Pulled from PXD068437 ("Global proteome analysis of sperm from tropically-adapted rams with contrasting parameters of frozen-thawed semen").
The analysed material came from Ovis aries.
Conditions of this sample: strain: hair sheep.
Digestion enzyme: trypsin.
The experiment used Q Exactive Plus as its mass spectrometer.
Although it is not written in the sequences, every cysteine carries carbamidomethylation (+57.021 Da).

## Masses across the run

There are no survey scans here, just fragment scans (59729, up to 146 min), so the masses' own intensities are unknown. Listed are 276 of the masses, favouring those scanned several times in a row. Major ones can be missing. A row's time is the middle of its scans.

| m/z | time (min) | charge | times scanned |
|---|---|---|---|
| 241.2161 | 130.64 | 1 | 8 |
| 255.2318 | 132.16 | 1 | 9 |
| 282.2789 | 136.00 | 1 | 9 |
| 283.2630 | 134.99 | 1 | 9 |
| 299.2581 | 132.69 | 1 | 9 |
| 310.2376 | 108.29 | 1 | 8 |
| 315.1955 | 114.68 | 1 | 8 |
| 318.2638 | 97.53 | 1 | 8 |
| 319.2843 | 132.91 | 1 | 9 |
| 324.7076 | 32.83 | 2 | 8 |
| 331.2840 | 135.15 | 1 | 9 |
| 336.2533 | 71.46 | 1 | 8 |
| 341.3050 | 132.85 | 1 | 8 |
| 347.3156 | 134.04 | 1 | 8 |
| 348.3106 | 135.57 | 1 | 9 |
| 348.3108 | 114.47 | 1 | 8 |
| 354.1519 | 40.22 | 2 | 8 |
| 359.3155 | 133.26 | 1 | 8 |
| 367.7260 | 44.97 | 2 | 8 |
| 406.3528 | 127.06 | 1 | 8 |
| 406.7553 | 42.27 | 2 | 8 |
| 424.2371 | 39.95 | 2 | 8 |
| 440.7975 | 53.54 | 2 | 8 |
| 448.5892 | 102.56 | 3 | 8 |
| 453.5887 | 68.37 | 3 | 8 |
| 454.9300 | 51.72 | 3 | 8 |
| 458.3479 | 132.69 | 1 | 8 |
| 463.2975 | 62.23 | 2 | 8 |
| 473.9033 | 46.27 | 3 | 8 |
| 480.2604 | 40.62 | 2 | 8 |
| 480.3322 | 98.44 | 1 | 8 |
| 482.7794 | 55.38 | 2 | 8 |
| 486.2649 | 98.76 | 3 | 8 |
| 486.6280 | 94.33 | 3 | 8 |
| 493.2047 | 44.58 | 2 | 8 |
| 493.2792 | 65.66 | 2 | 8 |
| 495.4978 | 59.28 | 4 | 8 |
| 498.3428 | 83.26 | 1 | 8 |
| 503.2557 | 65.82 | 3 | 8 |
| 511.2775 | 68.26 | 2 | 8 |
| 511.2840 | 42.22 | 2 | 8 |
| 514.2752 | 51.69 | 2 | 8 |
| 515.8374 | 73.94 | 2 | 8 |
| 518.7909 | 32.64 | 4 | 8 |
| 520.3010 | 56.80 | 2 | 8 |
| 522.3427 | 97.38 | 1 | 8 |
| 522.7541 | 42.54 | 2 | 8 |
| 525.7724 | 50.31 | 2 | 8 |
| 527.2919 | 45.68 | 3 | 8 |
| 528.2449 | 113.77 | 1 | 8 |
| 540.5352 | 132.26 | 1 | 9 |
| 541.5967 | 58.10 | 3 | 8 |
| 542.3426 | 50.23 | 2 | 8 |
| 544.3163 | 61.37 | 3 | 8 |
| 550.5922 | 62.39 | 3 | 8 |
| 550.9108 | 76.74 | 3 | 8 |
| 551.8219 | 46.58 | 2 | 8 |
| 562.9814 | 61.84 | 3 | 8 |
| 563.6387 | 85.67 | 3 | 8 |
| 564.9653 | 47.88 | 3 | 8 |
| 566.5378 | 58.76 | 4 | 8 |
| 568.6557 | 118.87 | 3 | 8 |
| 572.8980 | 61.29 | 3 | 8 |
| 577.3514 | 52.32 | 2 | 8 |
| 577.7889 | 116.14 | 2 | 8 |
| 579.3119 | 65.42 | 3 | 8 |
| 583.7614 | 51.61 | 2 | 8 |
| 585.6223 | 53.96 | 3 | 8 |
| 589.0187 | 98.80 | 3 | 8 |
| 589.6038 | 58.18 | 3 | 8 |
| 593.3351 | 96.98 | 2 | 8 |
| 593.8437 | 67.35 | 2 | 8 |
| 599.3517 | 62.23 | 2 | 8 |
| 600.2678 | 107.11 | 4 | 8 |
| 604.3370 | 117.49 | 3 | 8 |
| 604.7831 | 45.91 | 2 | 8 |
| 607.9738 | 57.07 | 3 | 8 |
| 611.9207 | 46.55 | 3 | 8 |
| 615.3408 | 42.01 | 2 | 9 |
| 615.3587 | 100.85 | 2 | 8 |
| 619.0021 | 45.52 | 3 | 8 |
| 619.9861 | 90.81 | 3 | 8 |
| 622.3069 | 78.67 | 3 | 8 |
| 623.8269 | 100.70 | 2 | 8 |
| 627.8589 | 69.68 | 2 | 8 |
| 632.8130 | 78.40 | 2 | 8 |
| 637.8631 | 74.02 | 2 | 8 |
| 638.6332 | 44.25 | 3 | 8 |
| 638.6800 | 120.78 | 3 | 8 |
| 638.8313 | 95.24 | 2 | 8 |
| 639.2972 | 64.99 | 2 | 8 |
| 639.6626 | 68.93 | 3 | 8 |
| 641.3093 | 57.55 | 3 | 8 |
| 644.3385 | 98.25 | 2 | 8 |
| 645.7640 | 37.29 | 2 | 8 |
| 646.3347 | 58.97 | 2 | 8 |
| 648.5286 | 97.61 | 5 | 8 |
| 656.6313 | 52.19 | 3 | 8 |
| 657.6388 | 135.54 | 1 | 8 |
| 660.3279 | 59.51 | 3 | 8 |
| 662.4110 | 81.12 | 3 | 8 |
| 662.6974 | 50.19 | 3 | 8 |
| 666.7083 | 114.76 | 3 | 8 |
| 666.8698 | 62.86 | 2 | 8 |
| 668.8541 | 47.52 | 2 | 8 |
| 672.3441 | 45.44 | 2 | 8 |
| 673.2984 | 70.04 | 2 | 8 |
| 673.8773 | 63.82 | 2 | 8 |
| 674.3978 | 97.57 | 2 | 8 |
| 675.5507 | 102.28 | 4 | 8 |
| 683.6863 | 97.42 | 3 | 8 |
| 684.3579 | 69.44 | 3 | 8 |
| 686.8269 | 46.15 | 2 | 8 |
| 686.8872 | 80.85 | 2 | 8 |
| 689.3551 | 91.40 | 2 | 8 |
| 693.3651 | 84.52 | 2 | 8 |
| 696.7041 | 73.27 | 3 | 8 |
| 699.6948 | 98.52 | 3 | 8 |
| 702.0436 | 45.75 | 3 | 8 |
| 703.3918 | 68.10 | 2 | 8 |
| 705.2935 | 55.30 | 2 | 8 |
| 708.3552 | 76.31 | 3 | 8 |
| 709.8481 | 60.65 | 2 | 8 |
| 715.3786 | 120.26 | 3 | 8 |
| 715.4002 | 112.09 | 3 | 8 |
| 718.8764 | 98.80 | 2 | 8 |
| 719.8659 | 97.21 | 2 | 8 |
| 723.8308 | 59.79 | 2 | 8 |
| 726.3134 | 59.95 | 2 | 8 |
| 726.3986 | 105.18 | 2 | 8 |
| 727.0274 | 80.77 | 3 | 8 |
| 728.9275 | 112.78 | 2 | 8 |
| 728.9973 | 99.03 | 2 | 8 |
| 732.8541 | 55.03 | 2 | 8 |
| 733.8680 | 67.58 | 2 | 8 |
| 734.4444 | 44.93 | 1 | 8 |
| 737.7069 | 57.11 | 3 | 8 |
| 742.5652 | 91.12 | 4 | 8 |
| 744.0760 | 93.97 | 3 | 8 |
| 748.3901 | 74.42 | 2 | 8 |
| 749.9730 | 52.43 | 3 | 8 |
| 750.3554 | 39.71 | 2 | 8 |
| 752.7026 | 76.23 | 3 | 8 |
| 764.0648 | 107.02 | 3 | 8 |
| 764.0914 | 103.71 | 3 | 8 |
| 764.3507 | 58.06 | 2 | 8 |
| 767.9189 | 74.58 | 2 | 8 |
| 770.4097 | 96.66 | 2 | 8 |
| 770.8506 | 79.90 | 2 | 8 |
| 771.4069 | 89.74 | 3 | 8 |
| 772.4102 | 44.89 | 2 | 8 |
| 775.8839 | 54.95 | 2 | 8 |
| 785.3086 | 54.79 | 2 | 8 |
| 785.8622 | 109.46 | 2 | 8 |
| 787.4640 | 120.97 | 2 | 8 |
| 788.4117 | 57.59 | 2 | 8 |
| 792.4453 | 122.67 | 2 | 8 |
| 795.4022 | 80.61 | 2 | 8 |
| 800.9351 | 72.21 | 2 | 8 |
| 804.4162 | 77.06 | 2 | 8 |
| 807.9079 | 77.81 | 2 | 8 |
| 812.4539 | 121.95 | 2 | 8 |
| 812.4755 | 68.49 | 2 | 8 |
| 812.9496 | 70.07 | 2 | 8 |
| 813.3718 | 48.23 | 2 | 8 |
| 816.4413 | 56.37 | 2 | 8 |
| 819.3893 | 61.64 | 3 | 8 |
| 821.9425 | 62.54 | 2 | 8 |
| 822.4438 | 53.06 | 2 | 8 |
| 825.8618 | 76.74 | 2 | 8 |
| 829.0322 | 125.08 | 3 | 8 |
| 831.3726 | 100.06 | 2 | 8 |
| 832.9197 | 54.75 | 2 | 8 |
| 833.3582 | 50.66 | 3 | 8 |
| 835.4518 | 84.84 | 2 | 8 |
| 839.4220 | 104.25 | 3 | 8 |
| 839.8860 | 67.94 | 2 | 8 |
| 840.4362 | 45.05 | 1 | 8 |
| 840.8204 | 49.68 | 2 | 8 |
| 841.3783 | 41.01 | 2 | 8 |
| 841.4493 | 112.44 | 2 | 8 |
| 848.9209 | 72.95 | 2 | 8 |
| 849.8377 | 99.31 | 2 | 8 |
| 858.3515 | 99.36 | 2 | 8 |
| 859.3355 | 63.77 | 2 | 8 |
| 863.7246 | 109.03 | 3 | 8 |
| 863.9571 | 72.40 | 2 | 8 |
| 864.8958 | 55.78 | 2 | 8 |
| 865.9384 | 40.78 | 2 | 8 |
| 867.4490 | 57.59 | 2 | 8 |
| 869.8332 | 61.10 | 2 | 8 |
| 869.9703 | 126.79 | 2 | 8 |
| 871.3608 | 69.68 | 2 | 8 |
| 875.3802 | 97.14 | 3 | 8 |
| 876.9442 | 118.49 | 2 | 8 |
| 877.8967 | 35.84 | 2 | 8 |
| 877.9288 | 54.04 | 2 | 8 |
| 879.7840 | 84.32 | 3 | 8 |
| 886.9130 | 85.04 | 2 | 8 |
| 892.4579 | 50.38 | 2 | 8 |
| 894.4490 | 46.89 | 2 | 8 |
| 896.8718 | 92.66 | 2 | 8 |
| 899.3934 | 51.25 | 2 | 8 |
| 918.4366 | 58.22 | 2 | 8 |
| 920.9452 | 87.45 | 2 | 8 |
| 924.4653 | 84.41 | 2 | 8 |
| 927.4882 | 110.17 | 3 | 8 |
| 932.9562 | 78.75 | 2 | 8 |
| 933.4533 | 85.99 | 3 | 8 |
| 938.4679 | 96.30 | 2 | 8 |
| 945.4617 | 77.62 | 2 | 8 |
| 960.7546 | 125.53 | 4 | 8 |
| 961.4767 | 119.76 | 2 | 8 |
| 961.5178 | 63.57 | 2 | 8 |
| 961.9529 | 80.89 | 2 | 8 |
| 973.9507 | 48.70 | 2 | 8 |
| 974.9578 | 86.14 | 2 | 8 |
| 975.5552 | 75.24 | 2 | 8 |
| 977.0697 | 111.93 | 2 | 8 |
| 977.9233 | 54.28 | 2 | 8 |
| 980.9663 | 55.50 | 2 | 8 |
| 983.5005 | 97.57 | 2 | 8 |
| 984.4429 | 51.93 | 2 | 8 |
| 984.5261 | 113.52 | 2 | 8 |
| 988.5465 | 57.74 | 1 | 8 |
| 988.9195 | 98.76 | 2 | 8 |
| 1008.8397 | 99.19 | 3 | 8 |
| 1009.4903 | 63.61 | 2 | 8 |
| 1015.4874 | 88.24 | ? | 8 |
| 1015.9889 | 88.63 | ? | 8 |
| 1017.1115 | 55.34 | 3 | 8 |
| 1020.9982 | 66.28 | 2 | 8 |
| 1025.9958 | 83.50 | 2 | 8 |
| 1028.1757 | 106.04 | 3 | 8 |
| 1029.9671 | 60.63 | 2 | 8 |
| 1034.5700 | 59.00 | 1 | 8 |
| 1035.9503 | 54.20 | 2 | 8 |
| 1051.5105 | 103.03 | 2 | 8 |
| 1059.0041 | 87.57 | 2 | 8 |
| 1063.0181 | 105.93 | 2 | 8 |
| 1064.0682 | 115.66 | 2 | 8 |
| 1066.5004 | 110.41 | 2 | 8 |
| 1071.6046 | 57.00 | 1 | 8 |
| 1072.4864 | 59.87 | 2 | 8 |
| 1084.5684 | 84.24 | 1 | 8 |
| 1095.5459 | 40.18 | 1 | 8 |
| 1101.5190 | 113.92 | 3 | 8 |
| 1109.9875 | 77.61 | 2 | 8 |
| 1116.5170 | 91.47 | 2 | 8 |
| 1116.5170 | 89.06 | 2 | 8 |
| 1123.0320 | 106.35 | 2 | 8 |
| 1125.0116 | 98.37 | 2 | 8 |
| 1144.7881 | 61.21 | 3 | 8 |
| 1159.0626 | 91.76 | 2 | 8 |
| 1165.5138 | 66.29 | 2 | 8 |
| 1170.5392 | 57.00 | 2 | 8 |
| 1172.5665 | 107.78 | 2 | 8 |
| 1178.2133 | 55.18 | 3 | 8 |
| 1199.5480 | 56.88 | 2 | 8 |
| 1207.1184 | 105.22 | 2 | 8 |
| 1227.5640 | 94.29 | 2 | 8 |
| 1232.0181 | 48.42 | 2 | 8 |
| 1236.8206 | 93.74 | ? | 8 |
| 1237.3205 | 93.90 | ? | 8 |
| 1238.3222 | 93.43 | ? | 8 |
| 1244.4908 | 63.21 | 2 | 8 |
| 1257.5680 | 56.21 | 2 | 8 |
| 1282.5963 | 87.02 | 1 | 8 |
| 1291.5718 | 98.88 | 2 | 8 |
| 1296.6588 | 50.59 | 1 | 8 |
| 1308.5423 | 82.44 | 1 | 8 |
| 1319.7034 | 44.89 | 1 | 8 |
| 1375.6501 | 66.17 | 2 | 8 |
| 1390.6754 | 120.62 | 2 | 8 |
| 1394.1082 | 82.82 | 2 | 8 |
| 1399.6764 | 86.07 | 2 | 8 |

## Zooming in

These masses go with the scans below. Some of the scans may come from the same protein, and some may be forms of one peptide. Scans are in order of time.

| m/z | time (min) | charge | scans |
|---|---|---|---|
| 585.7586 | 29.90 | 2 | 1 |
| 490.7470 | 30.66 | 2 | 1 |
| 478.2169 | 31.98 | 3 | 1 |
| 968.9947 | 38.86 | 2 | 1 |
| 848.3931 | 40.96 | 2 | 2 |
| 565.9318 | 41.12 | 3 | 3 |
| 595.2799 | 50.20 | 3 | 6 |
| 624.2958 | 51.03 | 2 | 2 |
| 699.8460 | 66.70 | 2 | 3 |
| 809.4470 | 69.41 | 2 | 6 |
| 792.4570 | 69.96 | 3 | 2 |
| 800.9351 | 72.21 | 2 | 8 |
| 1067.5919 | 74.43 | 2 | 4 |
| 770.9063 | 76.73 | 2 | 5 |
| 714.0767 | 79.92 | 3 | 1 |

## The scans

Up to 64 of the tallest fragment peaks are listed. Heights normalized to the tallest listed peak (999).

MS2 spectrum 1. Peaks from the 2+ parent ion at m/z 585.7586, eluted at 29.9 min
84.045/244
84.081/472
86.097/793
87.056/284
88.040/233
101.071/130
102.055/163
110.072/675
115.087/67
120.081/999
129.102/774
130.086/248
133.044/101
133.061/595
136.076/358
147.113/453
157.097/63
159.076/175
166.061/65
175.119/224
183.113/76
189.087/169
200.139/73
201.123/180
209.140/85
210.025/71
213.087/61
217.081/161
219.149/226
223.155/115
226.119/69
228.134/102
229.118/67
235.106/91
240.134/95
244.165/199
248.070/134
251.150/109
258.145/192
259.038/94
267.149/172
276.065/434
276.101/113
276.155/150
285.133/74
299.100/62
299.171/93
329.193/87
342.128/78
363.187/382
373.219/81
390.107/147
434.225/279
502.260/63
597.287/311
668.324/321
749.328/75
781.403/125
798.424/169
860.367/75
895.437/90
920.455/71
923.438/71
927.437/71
Candidates, best first:
1. DCNLAYASEK (prob. 99%)
Source protein: Acyl-CoA synthetase bubblegum family member 2 (ACSBG2, A0AC11C767)
Interpreted peaks:
  84.045 E-H2O immonium
  84.081 K-NH3 immonium
  86.097 L/I immonium
  87.056 N immonium
  88.040 a1
  102.055 E immonium
  129.102 y1-H2O
  130.086 y1-NH3
  133.044 C(cam) immonium
  136.076 Y immonium
  147.113 y1
  248.070 a2
  258.145 y2-H2O
  276.065 b2
  276.155 y2
  299.171 NLA internal
  363.187 y3
  390.107 b3
  434.225 y4
  597.287 y5
  668.324 y6
  781.403 y7

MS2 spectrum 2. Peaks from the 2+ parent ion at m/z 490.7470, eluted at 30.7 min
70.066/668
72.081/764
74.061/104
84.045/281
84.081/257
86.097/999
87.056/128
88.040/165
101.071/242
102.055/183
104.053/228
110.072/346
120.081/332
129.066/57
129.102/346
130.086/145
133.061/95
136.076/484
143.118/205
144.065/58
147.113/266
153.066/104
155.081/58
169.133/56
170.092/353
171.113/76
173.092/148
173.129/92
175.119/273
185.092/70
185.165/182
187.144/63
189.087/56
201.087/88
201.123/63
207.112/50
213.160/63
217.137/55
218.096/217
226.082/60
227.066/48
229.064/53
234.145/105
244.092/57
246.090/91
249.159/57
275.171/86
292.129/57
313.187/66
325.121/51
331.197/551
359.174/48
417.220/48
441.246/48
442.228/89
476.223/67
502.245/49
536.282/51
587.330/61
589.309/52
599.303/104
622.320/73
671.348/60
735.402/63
Candidates, best first:
1. NMLYQPSK (prob. 98%)
Source protein: Acyl-CoA synthetase bubblegum family member 2 (ACSBG2, A0AC11C767)
Interpreted peaks:
  70.066 P immonium
  84.045 Q-NH3 immonium
  84.081 K-NH3 immonium
  86.097 L/I immonium
  87.056 a1
  101.071 Q immonium
  104.053 M immonium
  129.102 y1-H2O
  130.086 y1-NH3
  136.076 Y immonium
  147.113 y1
  185.092 PS internal
  218.096 a2
  229.064 b2-NH3
  234.145 y2
  246.090 b2
  292.129 YQ internal
  313.187 y3-H2O
  331.197 y3
  359.174 b3
  441.246 y4-H2O
  442.228 y4-NH3
  622.320 y5
  735.402 y6

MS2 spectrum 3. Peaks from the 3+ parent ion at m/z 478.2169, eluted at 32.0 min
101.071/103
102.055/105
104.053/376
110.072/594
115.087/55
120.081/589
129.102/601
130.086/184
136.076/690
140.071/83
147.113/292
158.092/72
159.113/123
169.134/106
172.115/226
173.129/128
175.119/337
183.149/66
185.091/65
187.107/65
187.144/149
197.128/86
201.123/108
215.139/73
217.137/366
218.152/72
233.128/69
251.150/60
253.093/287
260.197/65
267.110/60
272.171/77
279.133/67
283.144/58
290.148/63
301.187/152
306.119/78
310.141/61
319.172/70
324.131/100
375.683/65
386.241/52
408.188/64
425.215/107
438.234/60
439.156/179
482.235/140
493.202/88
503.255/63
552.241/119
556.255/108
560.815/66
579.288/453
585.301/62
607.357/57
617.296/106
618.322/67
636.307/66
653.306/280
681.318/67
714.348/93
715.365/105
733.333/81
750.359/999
Candidates, best first:
1. MLGEHDPPMSYR (prob. 90%)
Source protein: Acyl-CoA synthetase bubblegum family member 2 (ACSBG2, A0AC11C767)
Interpreted peaks:
  102.055 E immonium
  104.053 M immonium
  110.072 H immonium
  136.076 Y immonium
  158.092 y1-NH3
  175.119 y1
  217.137 a2
  306.119 GEH-H2O internal
  310.141 DPP internal
  324.131 GEH internal
  375.683 y6++
  408.188 y3-NH3
  425.215 y3
  439.156 GEHD internal
  556.255 y4
  653.306 y5
  733.333 y6-NH3
  750.359 y6

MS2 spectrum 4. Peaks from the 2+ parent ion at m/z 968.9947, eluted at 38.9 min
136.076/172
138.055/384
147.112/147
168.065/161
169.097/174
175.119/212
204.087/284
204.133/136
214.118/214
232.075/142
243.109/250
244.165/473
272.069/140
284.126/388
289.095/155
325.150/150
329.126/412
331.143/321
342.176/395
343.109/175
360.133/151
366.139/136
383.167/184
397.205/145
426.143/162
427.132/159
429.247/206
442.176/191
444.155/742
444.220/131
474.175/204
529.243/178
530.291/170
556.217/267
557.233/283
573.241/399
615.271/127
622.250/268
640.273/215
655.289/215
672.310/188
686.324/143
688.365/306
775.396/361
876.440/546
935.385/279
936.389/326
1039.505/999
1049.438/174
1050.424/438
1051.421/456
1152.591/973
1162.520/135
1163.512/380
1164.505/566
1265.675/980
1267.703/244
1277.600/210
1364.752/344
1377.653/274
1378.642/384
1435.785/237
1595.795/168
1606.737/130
Candidates, best first:
1. VNQCAVIIYTSGTTGQPK (prob. 99%)
Source protein: Acyl-CoA synthetase bubblegum family member 2 (ACSBG2, A0AC11C767)
Interpreted peaks:
  136.076 Y immonium
  147.112 y1
  214.118 b2
  232.075 CA internal
  243.109 NQ internal
  244.165 y2
  289.095 QC internal
  325.150 b3-NH3
  331.143 CAV internal
  342.176 b3
  360.133 QCA internal
  429.247 y4
  474.175 NQCA internal
  530.291 y5
  556.217 b5-NH3
  573.241 b5
  655.289 b6-NH3
  672.310 b6
  688.365 y7
  775.396 y8
  876.440 y9
  1039.505 y10
  1152.591 y11
  1265.675 y12
  1364.752 y13
  1435.785 y14
  1595.795 y15

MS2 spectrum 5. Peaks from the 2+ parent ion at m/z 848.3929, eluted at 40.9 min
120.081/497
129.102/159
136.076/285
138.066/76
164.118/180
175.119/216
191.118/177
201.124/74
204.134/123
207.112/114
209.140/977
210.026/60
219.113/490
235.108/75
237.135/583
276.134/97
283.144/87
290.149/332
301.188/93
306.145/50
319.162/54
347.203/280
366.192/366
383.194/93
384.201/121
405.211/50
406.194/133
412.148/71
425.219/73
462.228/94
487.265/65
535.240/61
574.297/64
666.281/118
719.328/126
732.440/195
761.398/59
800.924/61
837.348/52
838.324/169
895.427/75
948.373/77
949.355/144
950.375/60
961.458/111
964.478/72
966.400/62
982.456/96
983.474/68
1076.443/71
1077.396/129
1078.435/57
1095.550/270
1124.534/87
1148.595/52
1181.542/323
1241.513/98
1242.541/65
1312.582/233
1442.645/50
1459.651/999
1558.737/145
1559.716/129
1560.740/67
Candidates, best first:
1. HVFMGYLEQEDATR (prob. 99%)
Source protein: Acyl-CoA synthetase bubblegum family member 2 (ACSBG2, A0AC11C767)
Interpreted peaks:
  120.081 F immonium
  136.076 Y immonium
  175.119 y1
  209.140 a2
  237.135 b2
  347.203 y3
  366.192 b3-H2O
  384.201 b3
  406.194 YLE internal
  462.228 y4
  719.328 y6
  961.458 y8
  1181.542 y10
  1312.582 y11
  1459.651 y12

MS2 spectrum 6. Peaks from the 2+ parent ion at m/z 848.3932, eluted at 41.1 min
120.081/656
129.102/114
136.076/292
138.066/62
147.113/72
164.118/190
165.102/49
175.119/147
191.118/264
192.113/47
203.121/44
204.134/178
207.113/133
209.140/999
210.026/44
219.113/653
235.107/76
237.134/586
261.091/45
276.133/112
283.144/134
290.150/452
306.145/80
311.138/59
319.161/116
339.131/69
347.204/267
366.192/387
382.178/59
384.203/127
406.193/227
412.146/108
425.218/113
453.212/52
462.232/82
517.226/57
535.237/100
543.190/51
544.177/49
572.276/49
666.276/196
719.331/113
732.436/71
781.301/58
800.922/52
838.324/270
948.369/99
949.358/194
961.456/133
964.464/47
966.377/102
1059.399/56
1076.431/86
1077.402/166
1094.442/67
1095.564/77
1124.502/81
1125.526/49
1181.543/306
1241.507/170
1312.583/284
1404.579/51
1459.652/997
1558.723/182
Same precursor as scan 5 and at about the same time. Recurring here: that scan's y1, y3, y4, y6, y8, y10, y11 and y12.
Candidates, best first:
1. HVFMGYLEQEDATR (prob. 99%)
Source protein: Acyl-CoA synthetase bubblegum family member 2 (ACSBG2, A0AC11C767)
Interpreted peaks:
  120.081 F immonium
  136.076 Y immonium
  175.119 y1
  209.140 a2
  237.134 b2
  347.204 y3
  366.192 b3-H2O
  384.203 b3
  462.232 y4
  719.331 y6
  961.456 y8
  1181.543 y10
  1312.583 y11
  1459.652 y12
  1558.723 y13

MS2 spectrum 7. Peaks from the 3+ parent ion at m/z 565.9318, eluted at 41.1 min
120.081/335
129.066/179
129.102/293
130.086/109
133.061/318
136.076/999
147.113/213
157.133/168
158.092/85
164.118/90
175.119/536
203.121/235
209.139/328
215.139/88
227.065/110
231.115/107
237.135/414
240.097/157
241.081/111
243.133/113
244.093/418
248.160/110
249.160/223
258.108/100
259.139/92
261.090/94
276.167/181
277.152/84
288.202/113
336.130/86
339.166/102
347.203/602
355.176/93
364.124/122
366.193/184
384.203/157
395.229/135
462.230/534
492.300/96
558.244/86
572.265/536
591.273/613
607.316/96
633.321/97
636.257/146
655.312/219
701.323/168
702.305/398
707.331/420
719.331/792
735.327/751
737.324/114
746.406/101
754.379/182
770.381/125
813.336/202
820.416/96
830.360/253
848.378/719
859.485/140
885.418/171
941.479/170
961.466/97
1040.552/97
Same neutral mass as scan 6, in a different charge state and at about the same time. Recurring here: that scan's b2, b3, y1, y3, y4, y6 and y8.
Candidates, best first:
1. HVFMGYLEQEDATR (prob. 99%)
Source protein: Acyl-CoA synthetase bubblegum family member 2 (ACSBG2, A0AC11C767)
Interpreted peaks:
  120.081 F immonium
  136.076 Y immonium
  158.092 y1-NH3
  175.119 y1
  209.139 a2
  215.139 LE-CO internal
  237.135 b2
  240.097 EQ-H2O internal
  243.133 LE internal
  249.160 YL-CO internal
  258.108 EQ internal
  259.139 y2-NH3
  276.167 y2
  277.152 YL internal
  347.203 y3
  366.193 b3-H2O
  384.203 b3
  462.230 y4
  572.265 b5
  591.273 y5
  701.323 y6-H2O
  702.305 y6-NH3
  707.331 a6
  719.331 y6
  735.327 b6
  830.360 y7-H2O
  848.378 y7
  961.466 y8

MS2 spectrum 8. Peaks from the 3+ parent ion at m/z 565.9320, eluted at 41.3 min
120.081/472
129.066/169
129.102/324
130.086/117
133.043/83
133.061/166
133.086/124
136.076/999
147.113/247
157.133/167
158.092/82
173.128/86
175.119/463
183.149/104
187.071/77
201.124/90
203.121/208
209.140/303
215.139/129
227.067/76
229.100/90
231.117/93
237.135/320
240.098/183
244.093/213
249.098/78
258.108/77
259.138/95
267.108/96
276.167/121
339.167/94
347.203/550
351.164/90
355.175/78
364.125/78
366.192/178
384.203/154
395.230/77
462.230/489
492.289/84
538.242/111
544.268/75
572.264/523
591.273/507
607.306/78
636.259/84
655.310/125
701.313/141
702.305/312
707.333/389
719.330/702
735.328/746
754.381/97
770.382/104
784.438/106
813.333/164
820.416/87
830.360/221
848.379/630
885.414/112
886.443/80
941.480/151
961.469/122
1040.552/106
Same precursor as scan 7 and at about the same time. The peaks in common include scan 7's b6, y1, y2, y3, y4, y5, y6 and y7.
Candidates, best first:
1. HVFMGYLEQEDATR (prob. 99%)
Source protein: Acyl-CoA synthetase bubblegum family member 2 (ACSBG2, A0AC11C767)
Interpreted peaks:
  120.081 F immonium
  136.076 Y immonium
  158.092 y1-NH3
  175.119 y1
  187.071 DA internal
  209.140 a2
  237.135 b2
  240.098 EQ-H2O internal
  258.108 EQ internal
  259.138 y2-NH3
  276.167 y2
  347.203 y3
  351.164 y6-H2O++
  366.192 b3-H2O
  384.203 b3
  462.230 y4
  544.268 a5
  572.264 b5
  591.273 y5
  701.313 y6-H2O
  702.305 y6-NH3
  707.333 a6
  719.330 y6
  735.328 b6
  830.360 y7-H2O
  848.379 y7

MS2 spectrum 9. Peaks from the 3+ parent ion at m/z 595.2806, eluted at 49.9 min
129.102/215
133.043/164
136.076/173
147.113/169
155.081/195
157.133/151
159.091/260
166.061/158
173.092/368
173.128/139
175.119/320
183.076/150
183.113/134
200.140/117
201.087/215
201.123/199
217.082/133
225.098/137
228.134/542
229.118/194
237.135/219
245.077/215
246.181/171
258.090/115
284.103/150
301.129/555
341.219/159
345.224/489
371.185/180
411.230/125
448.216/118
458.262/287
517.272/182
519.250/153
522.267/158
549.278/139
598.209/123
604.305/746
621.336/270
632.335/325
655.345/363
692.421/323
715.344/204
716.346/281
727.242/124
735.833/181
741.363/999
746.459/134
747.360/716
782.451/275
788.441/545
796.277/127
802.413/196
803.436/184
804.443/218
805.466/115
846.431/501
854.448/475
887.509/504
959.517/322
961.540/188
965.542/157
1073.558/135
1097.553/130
Candidates, best first:
1. EAIDEEGWLHSGDLGR (prob. 99%)
Source protein: Acyl-CoA synthetase bubblegum family member 2 (ACSBG2, A0AC11C767)
Interpreted peaks:
  159.091 W immonium
  173.092 a2
  175.119 y1
  183.076 b2-H2O
  201.087 b2
  345.224 y3
  371.185 y7++
  517.272 y5
  549.278 y10++
  604.305 y6
  735.833 y13++
  741.363 y7
  854.448 y8
  1097.553 y10

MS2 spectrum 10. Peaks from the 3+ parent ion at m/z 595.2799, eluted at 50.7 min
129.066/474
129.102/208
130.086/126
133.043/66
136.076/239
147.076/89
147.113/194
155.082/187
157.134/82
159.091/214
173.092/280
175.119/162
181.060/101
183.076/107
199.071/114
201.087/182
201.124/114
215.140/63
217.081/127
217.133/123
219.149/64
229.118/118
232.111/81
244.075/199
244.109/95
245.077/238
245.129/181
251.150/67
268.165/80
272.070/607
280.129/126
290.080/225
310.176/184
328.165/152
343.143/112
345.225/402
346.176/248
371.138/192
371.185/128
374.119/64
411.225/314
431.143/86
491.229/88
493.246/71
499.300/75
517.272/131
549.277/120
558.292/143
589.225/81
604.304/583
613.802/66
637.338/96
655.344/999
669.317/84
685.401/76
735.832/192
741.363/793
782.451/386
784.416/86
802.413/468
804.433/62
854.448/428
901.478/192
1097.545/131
Same precursor as scan 9. The peaks in common include that scan's y5, y6, y7, y7++, y8, y10, y10++ and y13++.
Candidates, best first:
1. EAIDEEGWLHSGDLGR (prob. 99%)
Source protein: Acyl-CoA synthetase bubblegum family member 2 (ACSBG2, A0AC11C767)
Interpreted peaks:
  159.091 W immonium
  173.092 a2
  175.119 y1
  183.076 b2-H2O
  201.087 b2
  345.225 y3
  371.185 y7++
  374.119 DEE internal
  431.143 DEEG internal
  517.272 y5
  549.277 y10++
  604.304 y6
  613.802 y11++
  669.317 y12-H2O++
  735.832 y13++
  741.363 y7
  854.448 y8
  1097.545 y10

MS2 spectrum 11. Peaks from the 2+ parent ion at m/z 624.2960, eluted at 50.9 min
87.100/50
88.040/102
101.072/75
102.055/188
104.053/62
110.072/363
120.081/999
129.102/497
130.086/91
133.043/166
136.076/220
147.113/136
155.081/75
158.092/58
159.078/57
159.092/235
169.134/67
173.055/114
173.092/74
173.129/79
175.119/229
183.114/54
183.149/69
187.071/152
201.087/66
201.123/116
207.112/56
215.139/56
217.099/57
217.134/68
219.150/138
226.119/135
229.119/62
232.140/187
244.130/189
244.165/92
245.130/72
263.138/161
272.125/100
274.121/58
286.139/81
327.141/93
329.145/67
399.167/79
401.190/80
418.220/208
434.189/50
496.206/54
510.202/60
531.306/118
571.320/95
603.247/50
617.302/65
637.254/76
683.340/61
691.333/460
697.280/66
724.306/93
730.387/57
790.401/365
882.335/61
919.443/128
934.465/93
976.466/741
Candidates, best first:
1. DGVGEVCLWGR (prob. 99%)
Source protein: Acyl-CoA synthetase bubblegum family member 2 (ACSBG2, A0AC11C767)
Interpreted peaks:
  88.040 a1
  102.055 E immonium
  133.043 C(cam) immonium
  158.092 y1-NH3
  159.092 W immonium
  173.055 b2
  175.119 y1
  232.140 y2
  244.130 a3
  272.125 b3
  286.139 VGE internal
  329.145 b4
  401.190 y3-NH3
  418.220 y3
  531.306 y4
  691.333 y5
  790.401 y6
  919.443 y7
  976.466 y8

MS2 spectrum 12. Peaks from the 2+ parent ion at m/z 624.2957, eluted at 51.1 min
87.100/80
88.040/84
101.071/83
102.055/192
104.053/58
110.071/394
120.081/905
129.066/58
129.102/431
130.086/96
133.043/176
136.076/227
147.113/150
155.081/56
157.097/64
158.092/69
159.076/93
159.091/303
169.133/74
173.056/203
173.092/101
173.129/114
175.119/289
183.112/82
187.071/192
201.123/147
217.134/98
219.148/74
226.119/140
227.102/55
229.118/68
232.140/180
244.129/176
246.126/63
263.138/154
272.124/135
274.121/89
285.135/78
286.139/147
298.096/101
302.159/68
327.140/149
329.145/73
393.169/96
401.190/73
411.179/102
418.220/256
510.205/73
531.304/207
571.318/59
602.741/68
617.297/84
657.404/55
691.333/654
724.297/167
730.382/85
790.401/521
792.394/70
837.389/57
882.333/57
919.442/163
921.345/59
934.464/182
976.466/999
Same precursor as scan 11 and at about the same time. Shared peaks include that scan's y1, y2, y3, y4, y5, y6, y7 and y8.
Candidates, best first:
1. DGVGEVCLWGR (prob. 99%)
Source protein: Acyl-CoA synthetase bubblegum family member 2 (ACSBG2, A0AC11C767)
Interpreted peaks:
  88.040 a1
  102.055 E immonium
  129.102 GV-CO internal
  133.043 C(cam) immonium
  157.097 GV internal
  158.092 y1-NH3
  159.076 GE-CO internal
  159.091 W immonium
  173.056 b2
  175.119 y1
  187.071 GE internal
  201.123 EV-CO internal
  229.118 EV internal
  232.140 y2
  244.129 a3
  246.126 CL-CO internal
  272.124 b3
  274.121 CL internal
  286.139 VGE internal
  329.145 b4
  401.190 y3-NH3
  418.220 y3
  531.304 y4
  691.333 y5
  790.401 y6
  919.442 y7
  976.466 y8

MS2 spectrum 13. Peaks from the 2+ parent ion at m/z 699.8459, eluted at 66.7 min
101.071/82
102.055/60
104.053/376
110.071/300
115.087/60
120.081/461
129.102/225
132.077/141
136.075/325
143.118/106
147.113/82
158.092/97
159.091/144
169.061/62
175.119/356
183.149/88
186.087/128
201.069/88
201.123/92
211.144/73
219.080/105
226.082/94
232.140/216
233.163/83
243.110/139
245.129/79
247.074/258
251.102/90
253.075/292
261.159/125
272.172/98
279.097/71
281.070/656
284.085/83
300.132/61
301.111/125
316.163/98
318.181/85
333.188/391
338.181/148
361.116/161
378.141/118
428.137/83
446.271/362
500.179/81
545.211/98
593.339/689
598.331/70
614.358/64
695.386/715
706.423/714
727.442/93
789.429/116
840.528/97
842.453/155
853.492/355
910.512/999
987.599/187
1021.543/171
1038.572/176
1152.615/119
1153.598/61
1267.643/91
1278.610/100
Candidates, best first:
1. MDNQGFLFITGR (prob. 99%)
Source protein: Acyl-CoA synthetase bubblegum family member 2 (ACSBG2, A0AC11C767)
Interpreted peaks:
  101.071 Q immonium
  104.053 M immonium
  120.081 F immonium
  158.092 y1-NH3
  175.119 y1
  186.087 QG internal
  219.080 a2
  232.140 y2
  233.163 FL-CO internal
  243.110 NQ internal
  247.074 b2
  261.159 FL internal
  300.132 NQG internal
  316.163 y3-NH3
  318.181 GFL internal
  333.188 y3
  361.116 b3
  446.271 y4
  593.339 y5
  706.423 y6
  853.492 y7
  910.512 y8
  1021.543 y9-NH3
  1038.572 y9
  1152.615 y10
  1267.643 y11

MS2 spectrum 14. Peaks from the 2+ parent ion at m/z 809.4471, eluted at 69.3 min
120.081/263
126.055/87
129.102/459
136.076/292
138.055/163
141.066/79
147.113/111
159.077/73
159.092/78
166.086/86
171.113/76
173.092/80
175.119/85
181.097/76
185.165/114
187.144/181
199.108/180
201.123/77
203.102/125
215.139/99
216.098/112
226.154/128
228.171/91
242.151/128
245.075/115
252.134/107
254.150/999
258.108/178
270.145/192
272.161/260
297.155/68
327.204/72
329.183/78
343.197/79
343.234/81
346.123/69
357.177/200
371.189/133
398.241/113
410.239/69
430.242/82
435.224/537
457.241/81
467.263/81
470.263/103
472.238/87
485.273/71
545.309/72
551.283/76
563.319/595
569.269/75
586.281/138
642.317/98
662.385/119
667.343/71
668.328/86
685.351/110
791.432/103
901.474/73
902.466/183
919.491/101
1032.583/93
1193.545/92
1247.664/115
Candidates, best first:
1. GTLVNTLQEVKPTAF (prob. 99%)
Source protein: Acyl-CoA synthetase bubblegum family member 2 (ACSBG2, A0AC11C767)
Interpreted peaks:
  120.081 F immonium
  141.066 b2-H2O
  159.077 b2
  166.086 y1
  171.113 PT-CO internal
  173.092 TA internal
  181.097 PT-H2O internal
  187.144 TL-CO internal
  199.108 PT internal
  215.139 TL internal
  216.098 NT internal
  226.154 KP internal
  228.171 VK internal
  242.151 LQ internal
  252.134 PTA-H2O internal
  254.150 b3-H2O
  258.108 QE internal
  270.145 PTA internal
  272.161 b3
  327.204 LVN internal
  329.183 NTL internal
  343.197 TLQ internal
  357.177 QEV internal
  398.241 KPTA internal
  435.224 y4
  457.241 NTLQ internal
  467.263 b5-H2O
  470.263 LQEV internal
  472.238 TLQE internal
  485.273 b5
  545.309 y5-H2O
  563.319 y5
  662.385 y6
  791.432 y7
  901.474 y8-H2O
  902.466 y8-NH3
  919.491 y8
  1247.664 y11

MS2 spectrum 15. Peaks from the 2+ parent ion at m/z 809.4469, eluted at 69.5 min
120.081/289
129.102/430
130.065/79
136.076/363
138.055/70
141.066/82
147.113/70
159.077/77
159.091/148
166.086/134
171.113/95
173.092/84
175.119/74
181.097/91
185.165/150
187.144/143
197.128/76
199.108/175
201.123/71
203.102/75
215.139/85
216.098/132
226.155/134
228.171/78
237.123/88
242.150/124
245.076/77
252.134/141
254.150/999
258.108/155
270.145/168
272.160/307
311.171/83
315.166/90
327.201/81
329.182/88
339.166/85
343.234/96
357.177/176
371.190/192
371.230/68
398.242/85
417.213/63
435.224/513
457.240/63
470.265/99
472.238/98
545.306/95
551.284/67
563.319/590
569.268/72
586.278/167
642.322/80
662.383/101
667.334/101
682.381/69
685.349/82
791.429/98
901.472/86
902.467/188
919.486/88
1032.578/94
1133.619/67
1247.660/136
The same precursor as scan 14 and at about the same time. Recurring here: scan 14's b3, y1, y4, y5, y6, y7, y8 and y11.
Candidates, best first:
1. GTLVNTLQEVKPTAF (prob. 99%)
Source protein: Acyl-CoA synthetase bubblegum family member 2 (ACSBG2, A0AC11C767)
Interpreted peaks:
  120.081 F immonium
  141.066 b2-H2O
  159.077 b2
  166.086 y1
  171.113 PT-CO internal
  173.092 TA internal
  181.097 PT-H2O internal
  187.144 TL-CO internal
  197.128 TL-H2O internal
  199.108 PT internal
  215.139 TL internal
  216.098 NT internal
  226.155 KP internal
  228.171 VK internal
  237.123 y2
  242.150 LQ internal
  252.134 PTA-H2O internal
  254.150 b3-H2O
  258.108 QE internal
  270.145 PTA internal
  272.160 b3
  311.171 NTL-H2O internal
  315.166 VNT internal
  327.201 LVN internal
  329.182 NTL internal
  339.166 QEV-H2O internal
  343.234 a4
  357.177 QEV internal
  371.190 LQE internal
  371.230 b4
  398.242 KPTA internal
  417.213 y4-H2O
  435.224 y4
  457.240 NTLQ internal
  472.238 TLQE internal
  545.306 y5-H2O
  563.319 y5
  662.383 y6
  682.381 b7-NH3
  791.429 y7
  901.472 y8-H2O
  902.467 y8-NH3
  919.486 y8
  1032.578 y9
  1133.619 y10
  1247.660 y11

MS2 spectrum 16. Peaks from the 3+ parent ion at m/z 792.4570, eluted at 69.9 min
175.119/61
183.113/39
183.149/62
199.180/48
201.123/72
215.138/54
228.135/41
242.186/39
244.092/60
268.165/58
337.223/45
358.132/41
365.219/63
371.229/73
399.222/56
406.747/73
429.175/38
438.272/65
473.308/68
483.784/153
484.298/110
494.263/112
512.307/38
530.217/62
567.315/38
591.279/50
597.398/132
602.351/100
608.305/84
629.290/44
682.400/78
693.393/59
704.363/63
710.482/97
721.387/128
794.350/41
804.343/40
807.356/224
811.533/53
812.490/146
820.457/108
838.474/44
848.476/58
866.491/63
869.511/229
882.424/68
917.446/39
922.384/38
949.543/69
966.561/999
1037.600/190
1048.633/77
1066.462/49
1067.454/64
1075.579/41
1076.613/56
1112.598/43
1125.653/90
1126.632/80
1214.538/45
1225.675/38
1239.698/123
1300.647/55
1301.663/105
Candidates, best first:
1. IKEIIITAGGENVAPGPIENLVK (prob. 99%)
Source protein: Acyl-CoA synthetase bubblegum family member 2 (ACSBG2, A0AC11C767)
Interpreted peaks:
  215.138 IT internal
  228.135 NL internal
  242.186 b2
  244.092 EN internal
  268.165 VAP internal
  365.219 PGPI internal
  371.229 b3
  406.747 y7++
  473.308 y4
  483.784 y9++
  494.263 PGPIE internal
  567.315 PIENL internal
  597.398 b5
  602.351 y5
  608.305 PGPIEN internal
  710.482 b6
  811.533 b7
  812.490 y7
  869.511 y8
  949.543 y9-NH3
  966.561 y9
  1037.600 y10
  1125.653 b11
  1239.698 b12

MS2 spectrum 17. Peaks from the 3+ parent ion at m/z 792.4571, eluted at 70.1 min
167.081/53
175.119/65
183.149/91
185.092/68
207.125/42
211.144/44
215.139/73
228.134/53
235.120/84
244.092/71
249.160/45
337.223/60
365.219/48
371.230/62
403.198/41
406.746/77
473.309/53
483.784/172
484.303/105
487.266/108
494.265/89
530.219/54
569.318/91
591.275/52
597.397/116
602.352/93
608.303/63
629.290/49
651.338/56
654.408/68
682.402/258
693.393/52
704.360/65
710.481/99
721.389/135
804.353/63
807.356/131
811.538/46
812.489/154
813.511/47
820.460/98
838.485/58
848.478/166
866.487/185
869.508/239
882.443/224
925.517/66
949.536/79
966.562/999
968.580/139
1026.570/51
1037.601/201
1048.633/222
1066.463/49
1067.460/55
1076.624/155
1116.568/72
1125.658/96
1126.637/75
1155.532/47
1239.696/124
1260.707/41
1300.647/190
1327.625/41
The same precursor as scan 16 and at about the same time. The peaks in common include that scan's y4, y5, y7, y7++, y8, y9, y9++ and y10.
Candidates, best first:
1. IKEIIITAGGENVAPGPIENLVK (prob. 99%)
Source protein: Acyl-CoA synthetase bubblegum family member 2 (ACSBG2, A0AC11C767)
Interpreted peaks:
  244.092 GGE internal
  365.219 PGPI internal
  371.230 b3
  406.746 y7++
  473.309 y4
  483.784 y9++
  494.265 PGPIE internal
  597.397 b5
  602.352 y5
  608.303 PGPIEN internal
  710.481 b6
  811.538 b7
  812.489 y7
  869.508 y8
  949.536 y9-NH3
  966.562 y9
  1037.601 y10
  1125.658 b11
  1239.696 b12

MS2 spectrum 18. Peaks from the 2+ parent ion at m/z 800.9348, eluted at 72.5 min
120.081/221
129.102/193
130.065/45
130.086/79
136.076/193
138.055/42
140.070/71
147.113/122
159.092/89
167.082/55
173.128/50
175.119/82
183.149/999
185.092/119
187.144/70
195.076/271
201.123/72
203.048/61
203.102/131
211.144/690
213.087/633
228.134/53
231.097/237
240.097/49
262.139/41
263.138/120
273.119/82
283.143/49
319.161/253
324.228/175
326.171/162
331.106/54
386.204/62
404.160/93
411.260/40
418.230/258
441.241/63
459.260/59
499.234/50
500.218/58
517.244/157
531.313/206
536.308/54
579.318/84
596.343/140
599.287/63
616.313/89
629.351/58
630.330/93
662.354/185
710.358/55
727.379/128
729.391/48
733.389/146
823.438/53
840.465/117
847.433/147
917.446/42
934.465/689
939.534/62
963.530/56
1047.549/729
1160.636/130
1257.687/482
Candidates, best first:
1. ETIPIISNAMLVGDK (prob. 99%)
Source protein: Acyl-CoA synthetase bubblegum family member 2 (ACSBG2, A0AC11C767)
Interpreted peaks:
  129.102 y1-H2O
  130.086 y1-NH3
  147.113 y1
  173.128 IS-CO internal
  183.149 IP-CO internal
  201.123 IS internal
  203.102 a2
  211.144 IP internal
  213.087 b2-H2O
  231.097 b2
  262.139 y2
  273.119 SNA internal
  319.161 y3
  324.228 IPI internal
  326.171 b3-H2O
  386.204 ISNA internal
  404.160 SNAM internal
  411.260 PIIS internal
  418.230 y4
  531.313 y5
  536.308 b5-H2O
  596.343 PIISNA internal
  629.351 y12++
  662.354 y6
  733.389 y7
  847.433 y8
  917.446 y9-NH3
  934.465 y9
  1047.549 y10
  1160.636 y11
  1257.687 y12

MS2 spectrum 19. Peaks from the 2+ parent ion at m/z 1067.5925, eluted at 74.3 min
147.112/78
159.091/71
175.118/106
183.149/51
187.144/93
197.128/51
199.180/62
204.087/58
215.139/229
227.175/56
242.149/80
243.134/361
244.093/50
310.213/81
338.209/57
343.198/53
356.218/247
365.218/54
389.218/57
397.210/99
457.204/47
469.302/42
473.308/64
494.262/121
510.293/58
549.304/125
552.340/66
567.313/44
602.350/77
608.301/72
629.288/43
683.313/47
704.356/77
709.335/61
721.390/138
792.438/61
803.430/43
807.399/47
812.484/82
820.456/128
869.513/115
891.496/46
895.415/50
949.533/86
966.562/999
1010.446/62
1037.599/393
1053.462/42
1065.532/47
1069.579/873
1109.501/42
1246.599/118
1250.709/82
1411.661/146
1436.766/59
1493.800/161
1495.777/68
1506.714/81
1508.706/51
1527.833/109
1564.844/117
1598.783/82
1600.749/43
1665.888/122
Relative to scan 16, the neutral mass is about 241.18 Da lighter. The peaks in common include scan 16's y4, y5, y7, y8, y9 and y10. Moved by the same mass: scan 16's b5 to 356.218 (b3 here), b6 to 469.302 (b4 here).
Candidates, best first:
1. EIIITAGGENVAPGPIENLVK (prob. 99%)
Source protein: Acyl-CoA synthetase bubblegum family member 2 (ACSBG2, A0AC11C767)
Interpreted peaks:
  147.112 y1
  199.180 II-CO internal
  215.139 a2
  227.175 II internal
  243.134 b2
  244.093 EN internal
  338.209 b3-H2O
  343.198 ITAG internal
  356.218 b3
  365.218 PGPI internal
  397.210 GPIE internal
  469.302 b4
  473.308 y4
  494.262 PGPIE internal
  510.293 y10-H2O++
  552.340 b5-H2O
  567.313 PIENL internal
  602.350 y5
  608.301 PGPIEN internal
  812.484 y7
  869.513 y8
  949.533 y9-NH3
  966.562 y9
  1037.599 y10
  1250.709 y12
  1436.766 y14
  1493.800 y15
  1564.844 y16
  1665.888 y17

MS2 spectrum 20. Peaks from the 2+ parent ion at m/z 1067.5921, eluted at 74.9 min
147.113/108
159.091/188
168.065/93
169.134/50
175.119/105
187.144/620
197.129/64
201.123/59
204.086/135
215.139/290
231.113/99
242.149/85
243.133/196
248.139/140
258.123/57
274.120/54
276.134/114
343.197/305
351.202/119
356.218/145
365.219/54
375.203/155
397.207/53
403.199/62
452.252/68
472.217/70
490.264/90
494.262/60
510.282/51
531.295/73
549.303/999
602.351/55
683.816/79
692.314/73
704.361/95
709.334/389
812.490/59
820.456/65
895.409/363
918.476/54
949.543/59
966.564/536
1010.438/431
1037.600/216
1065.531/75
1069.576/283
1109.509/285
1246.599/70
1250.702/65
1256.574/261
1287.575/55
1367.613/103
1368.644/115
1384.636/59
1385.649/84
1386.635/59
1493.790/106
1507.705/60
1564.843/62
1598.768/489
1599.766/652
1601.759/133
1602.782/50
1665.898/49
Same precursor as scan 19. Shared peaks include scan 19's y5, y7, y9, y10, y12, y15, y16 and y17.
Candidates, best first:
1. EIIITAGGENVAPGPIENLVK (prob. 99%)
Source protein: Acyl-CoA synthetase bubblegum family member 2 (ACSBG2, A0AC11C767)
Interpreted peaks:
  147.113 y1
  215.139 a2
  243.133 b2
  356.218 b3
  602.351 y5
  812.490 y7
  949.543 y9-NH3
  966.564 y9
  1037.600 y10
  1250.702 y12
  1493.790 y15
  1564.843 y16
  1665.898 y17

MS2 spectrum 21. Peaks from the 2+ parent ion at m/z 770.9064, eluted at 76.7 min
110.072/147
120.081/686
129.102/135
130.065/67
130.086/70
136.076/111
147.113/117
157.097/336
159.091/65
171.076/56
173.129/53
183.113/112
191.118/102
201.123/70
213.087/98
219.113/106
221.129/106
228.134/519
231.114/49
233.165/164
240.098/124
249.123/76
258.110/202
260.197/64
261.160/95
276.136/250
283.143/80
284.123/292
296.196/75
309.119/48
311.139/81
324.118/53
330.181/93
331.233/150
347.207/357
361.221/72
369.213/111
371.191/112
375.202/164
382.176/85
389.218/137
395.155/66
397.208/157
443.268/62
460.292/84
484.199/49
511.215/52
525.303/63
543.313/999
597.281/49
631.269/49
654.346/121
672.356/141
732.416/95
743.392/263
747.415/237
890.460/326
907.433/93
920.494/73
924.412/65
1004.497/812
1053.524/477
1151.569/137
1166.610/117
Candidates, best first:
1. VGAFIYFAEPDALK (prob. 99%)
Source protein: Acyl-CoA synthetase bubblegum family member 2 (ACSBG2, A0AC11C767)
Interpreted peaks:
  120.081 F immonium
  129.102 a2
  130.086 y1-NH3
  136.076 Y immonium
  147.113 y1
  157.097 b2
  191.118 AF-CO internal
  213.087 PD internal
  219.113 AF internal
  228.134 b3
  233.165 FI-CO internal
  260.197 y2
  261.160 FI internal
  276.136 GAF internal
  283.143 YF-CO internal
  284.123 PDA internal
  311.139 YF internal
  331.233 y3
  347.207 a4
  375.202 b4
  382.176 YFA internal
  389.218 GAFI internal
  397.208 PDAL internal
  511.215 YFAE internal
  525.303 y5-H2O
  543.313 y5
  654.346 y6-H2O
  672.356 y6
  743.392 y7
  890.460 y8
  1053.524 y9
  1166.610 y10

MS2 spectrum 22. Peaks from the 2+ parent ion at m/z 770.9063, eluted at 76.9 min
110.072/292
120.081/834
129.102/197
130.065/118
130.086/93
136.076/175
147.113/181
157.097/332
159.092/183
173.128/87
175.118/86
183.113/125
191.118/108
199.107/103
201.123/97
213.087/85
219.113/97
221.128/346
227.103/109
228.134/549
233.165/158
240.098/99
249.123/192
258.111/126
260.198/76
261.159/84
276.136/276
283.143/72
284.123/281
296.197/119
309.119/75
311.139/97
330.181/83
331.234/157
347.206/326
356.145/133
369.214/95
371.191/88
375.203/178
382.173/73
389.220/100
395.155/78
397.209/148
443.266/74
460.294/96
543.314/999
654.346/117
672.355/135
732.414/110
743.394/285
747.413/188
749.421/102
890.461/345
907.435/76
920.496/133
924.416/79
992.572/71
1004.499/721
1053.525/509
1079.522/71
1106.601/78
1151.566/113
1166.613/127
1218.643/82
Same precursor as scan 21 and at about the same time. The peaks in common include scan 21's y2, y3, y5, y6, y7, y8, y9 and y10.
Candidates, best first:
1. VGAFIYFAEPDALK (prob. 99%)
Source protein: Acyl-CoA synthetase bubblegum family member 2 (ACSBG2, A0AC11C767)
Interpreted peaks:
  120.081 F immonium
  129.102 a2
  130.086 y1-NH3
  136.076 Y immonium
  147.113 y1
  157.097 b2
  191.118 AF-CO internal
  199.107 EP-CO internal
  213.087 PD internal
  219.113 AF internal
  227.103 EP internal
  228.134 b3
  233.165 FI-CO internal
  260.198 y2
  261.159 FI internal
  276.136 GAF internal
  283.143 YF-CO internal
  284.123 PDA internal
  311.139 YF internal
  331.234 y3
  347.206 a4
  375.203 b4
  389.220 GAFI internal
  397.209 PDAL internal
  543.314 y5
  654.346 y6-H2O
  672.355 y6
  743.394 y7
  890.461 y8
  1053.525 y9
  1166.613 y10

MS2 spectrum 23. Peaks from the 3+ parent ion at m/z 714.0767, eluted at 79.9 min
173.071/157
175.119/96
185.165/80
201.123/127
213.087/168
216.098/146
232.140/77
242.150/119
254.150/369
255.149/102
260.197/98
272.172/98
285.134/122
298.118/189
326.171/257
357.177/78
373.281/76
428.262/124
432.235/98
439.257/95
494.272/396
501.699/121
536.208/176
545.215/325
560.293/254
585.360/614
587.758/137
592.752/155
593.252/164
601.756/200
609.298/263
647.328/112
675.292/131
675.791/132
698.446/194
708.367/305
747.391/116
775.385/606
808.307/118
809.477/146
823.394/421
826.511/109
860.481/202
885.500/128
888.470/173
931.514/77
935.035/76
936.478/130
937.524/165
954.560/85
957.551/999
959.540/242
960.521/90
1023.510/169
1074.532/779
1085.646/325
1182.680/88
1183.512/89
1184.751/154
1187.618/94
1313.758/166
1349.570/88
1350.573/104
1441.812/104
Relative to scan 14, this peptide measures about 522.33 Da heavier. Shifted by that mass: scan 14's y4 to 957.551 (y9 here), y5 to 1085.646 (y10 here), y7 to 1313.758 (y12 here), y8 to 1441.812 (y13 here).
Candidates, best first:
1. GTLVNTLQEVKPTAFLGVPR (prob. 90%)
Source protein: Acyl-CoA synthetase bubblegum family member 2 (ACSBG2, A0AC11C767)
Interpreted peaks:
  175.119 y1
  254.150 b3-H2O
  272.172 y2
  357.177 QEV internal
  428.262 y4
  885.500 b17++
  935.035 b18++
  957.551 y9
  1085.646 y10
  1313.758 y12
  1441.812 y13

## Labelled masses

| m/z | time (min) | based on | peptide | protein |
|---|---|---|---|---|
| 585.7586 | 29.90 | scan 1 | DCNLAYASEK | ACSBG2 |
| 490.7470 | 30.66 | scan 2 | NMLYQPSK | ACSBG2 |
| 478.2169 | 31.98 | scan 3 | MLGEHDPPMSYR | ACSBG2 |
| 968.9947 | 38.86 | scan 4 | VNQCAVIIYTSGTTGQPK | ACSBG2 |
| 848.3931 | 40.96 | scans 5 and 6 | HVFMGYLEQEDATR | ACSBG2 |
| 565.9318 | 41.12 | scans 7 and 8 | HVFMGYLEQEDATR | ACSBG2 |
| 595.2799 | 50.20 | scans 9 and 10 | EAIDEEGWLHSGDLGR | ACSBG2 |
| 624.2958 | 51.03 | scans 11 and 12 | DGVGEVCLWGR | ACSBG2 |
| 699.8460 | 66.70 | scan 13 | MDNQGFLFITGR | ACSBG2 |
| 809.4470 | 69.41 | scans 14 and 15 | GTLVNTLQEVKPTAF | ACSBG2 |
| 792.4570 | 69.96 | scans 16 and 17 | IKEIIITAGGENVAPGPIENLVK | ACSBG2 |
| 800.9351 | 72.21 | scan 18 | ETIPIISNAMLVGDK | ACSBG2 |
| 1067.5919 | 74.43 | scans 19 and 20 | EIIITAGGENVAPGPIENLVK | ACSBG2 |
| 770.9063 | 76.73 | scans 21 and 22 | VGAFIYFAEPDALK | ACSBG2 |
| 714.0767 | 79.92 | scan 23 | GTLVNTLQEVKPTAFLGVPR | ACSBG2 |

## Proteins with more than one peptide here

- Scans 1, 2, 3, 4, 5, 6, 7, 8, 9, 10, 11, 12, 13, 14, 15, 16, 17, 18, 19, 20, 21, 22 and 23: 14 peptides of Acyl-CoA synthetase bubblegum family member 2 (ACSBG2, A0AC11C767). These scans cover residues 224-241, 260-269, 295-328, 367-378 and 457-555 of its 672 residues.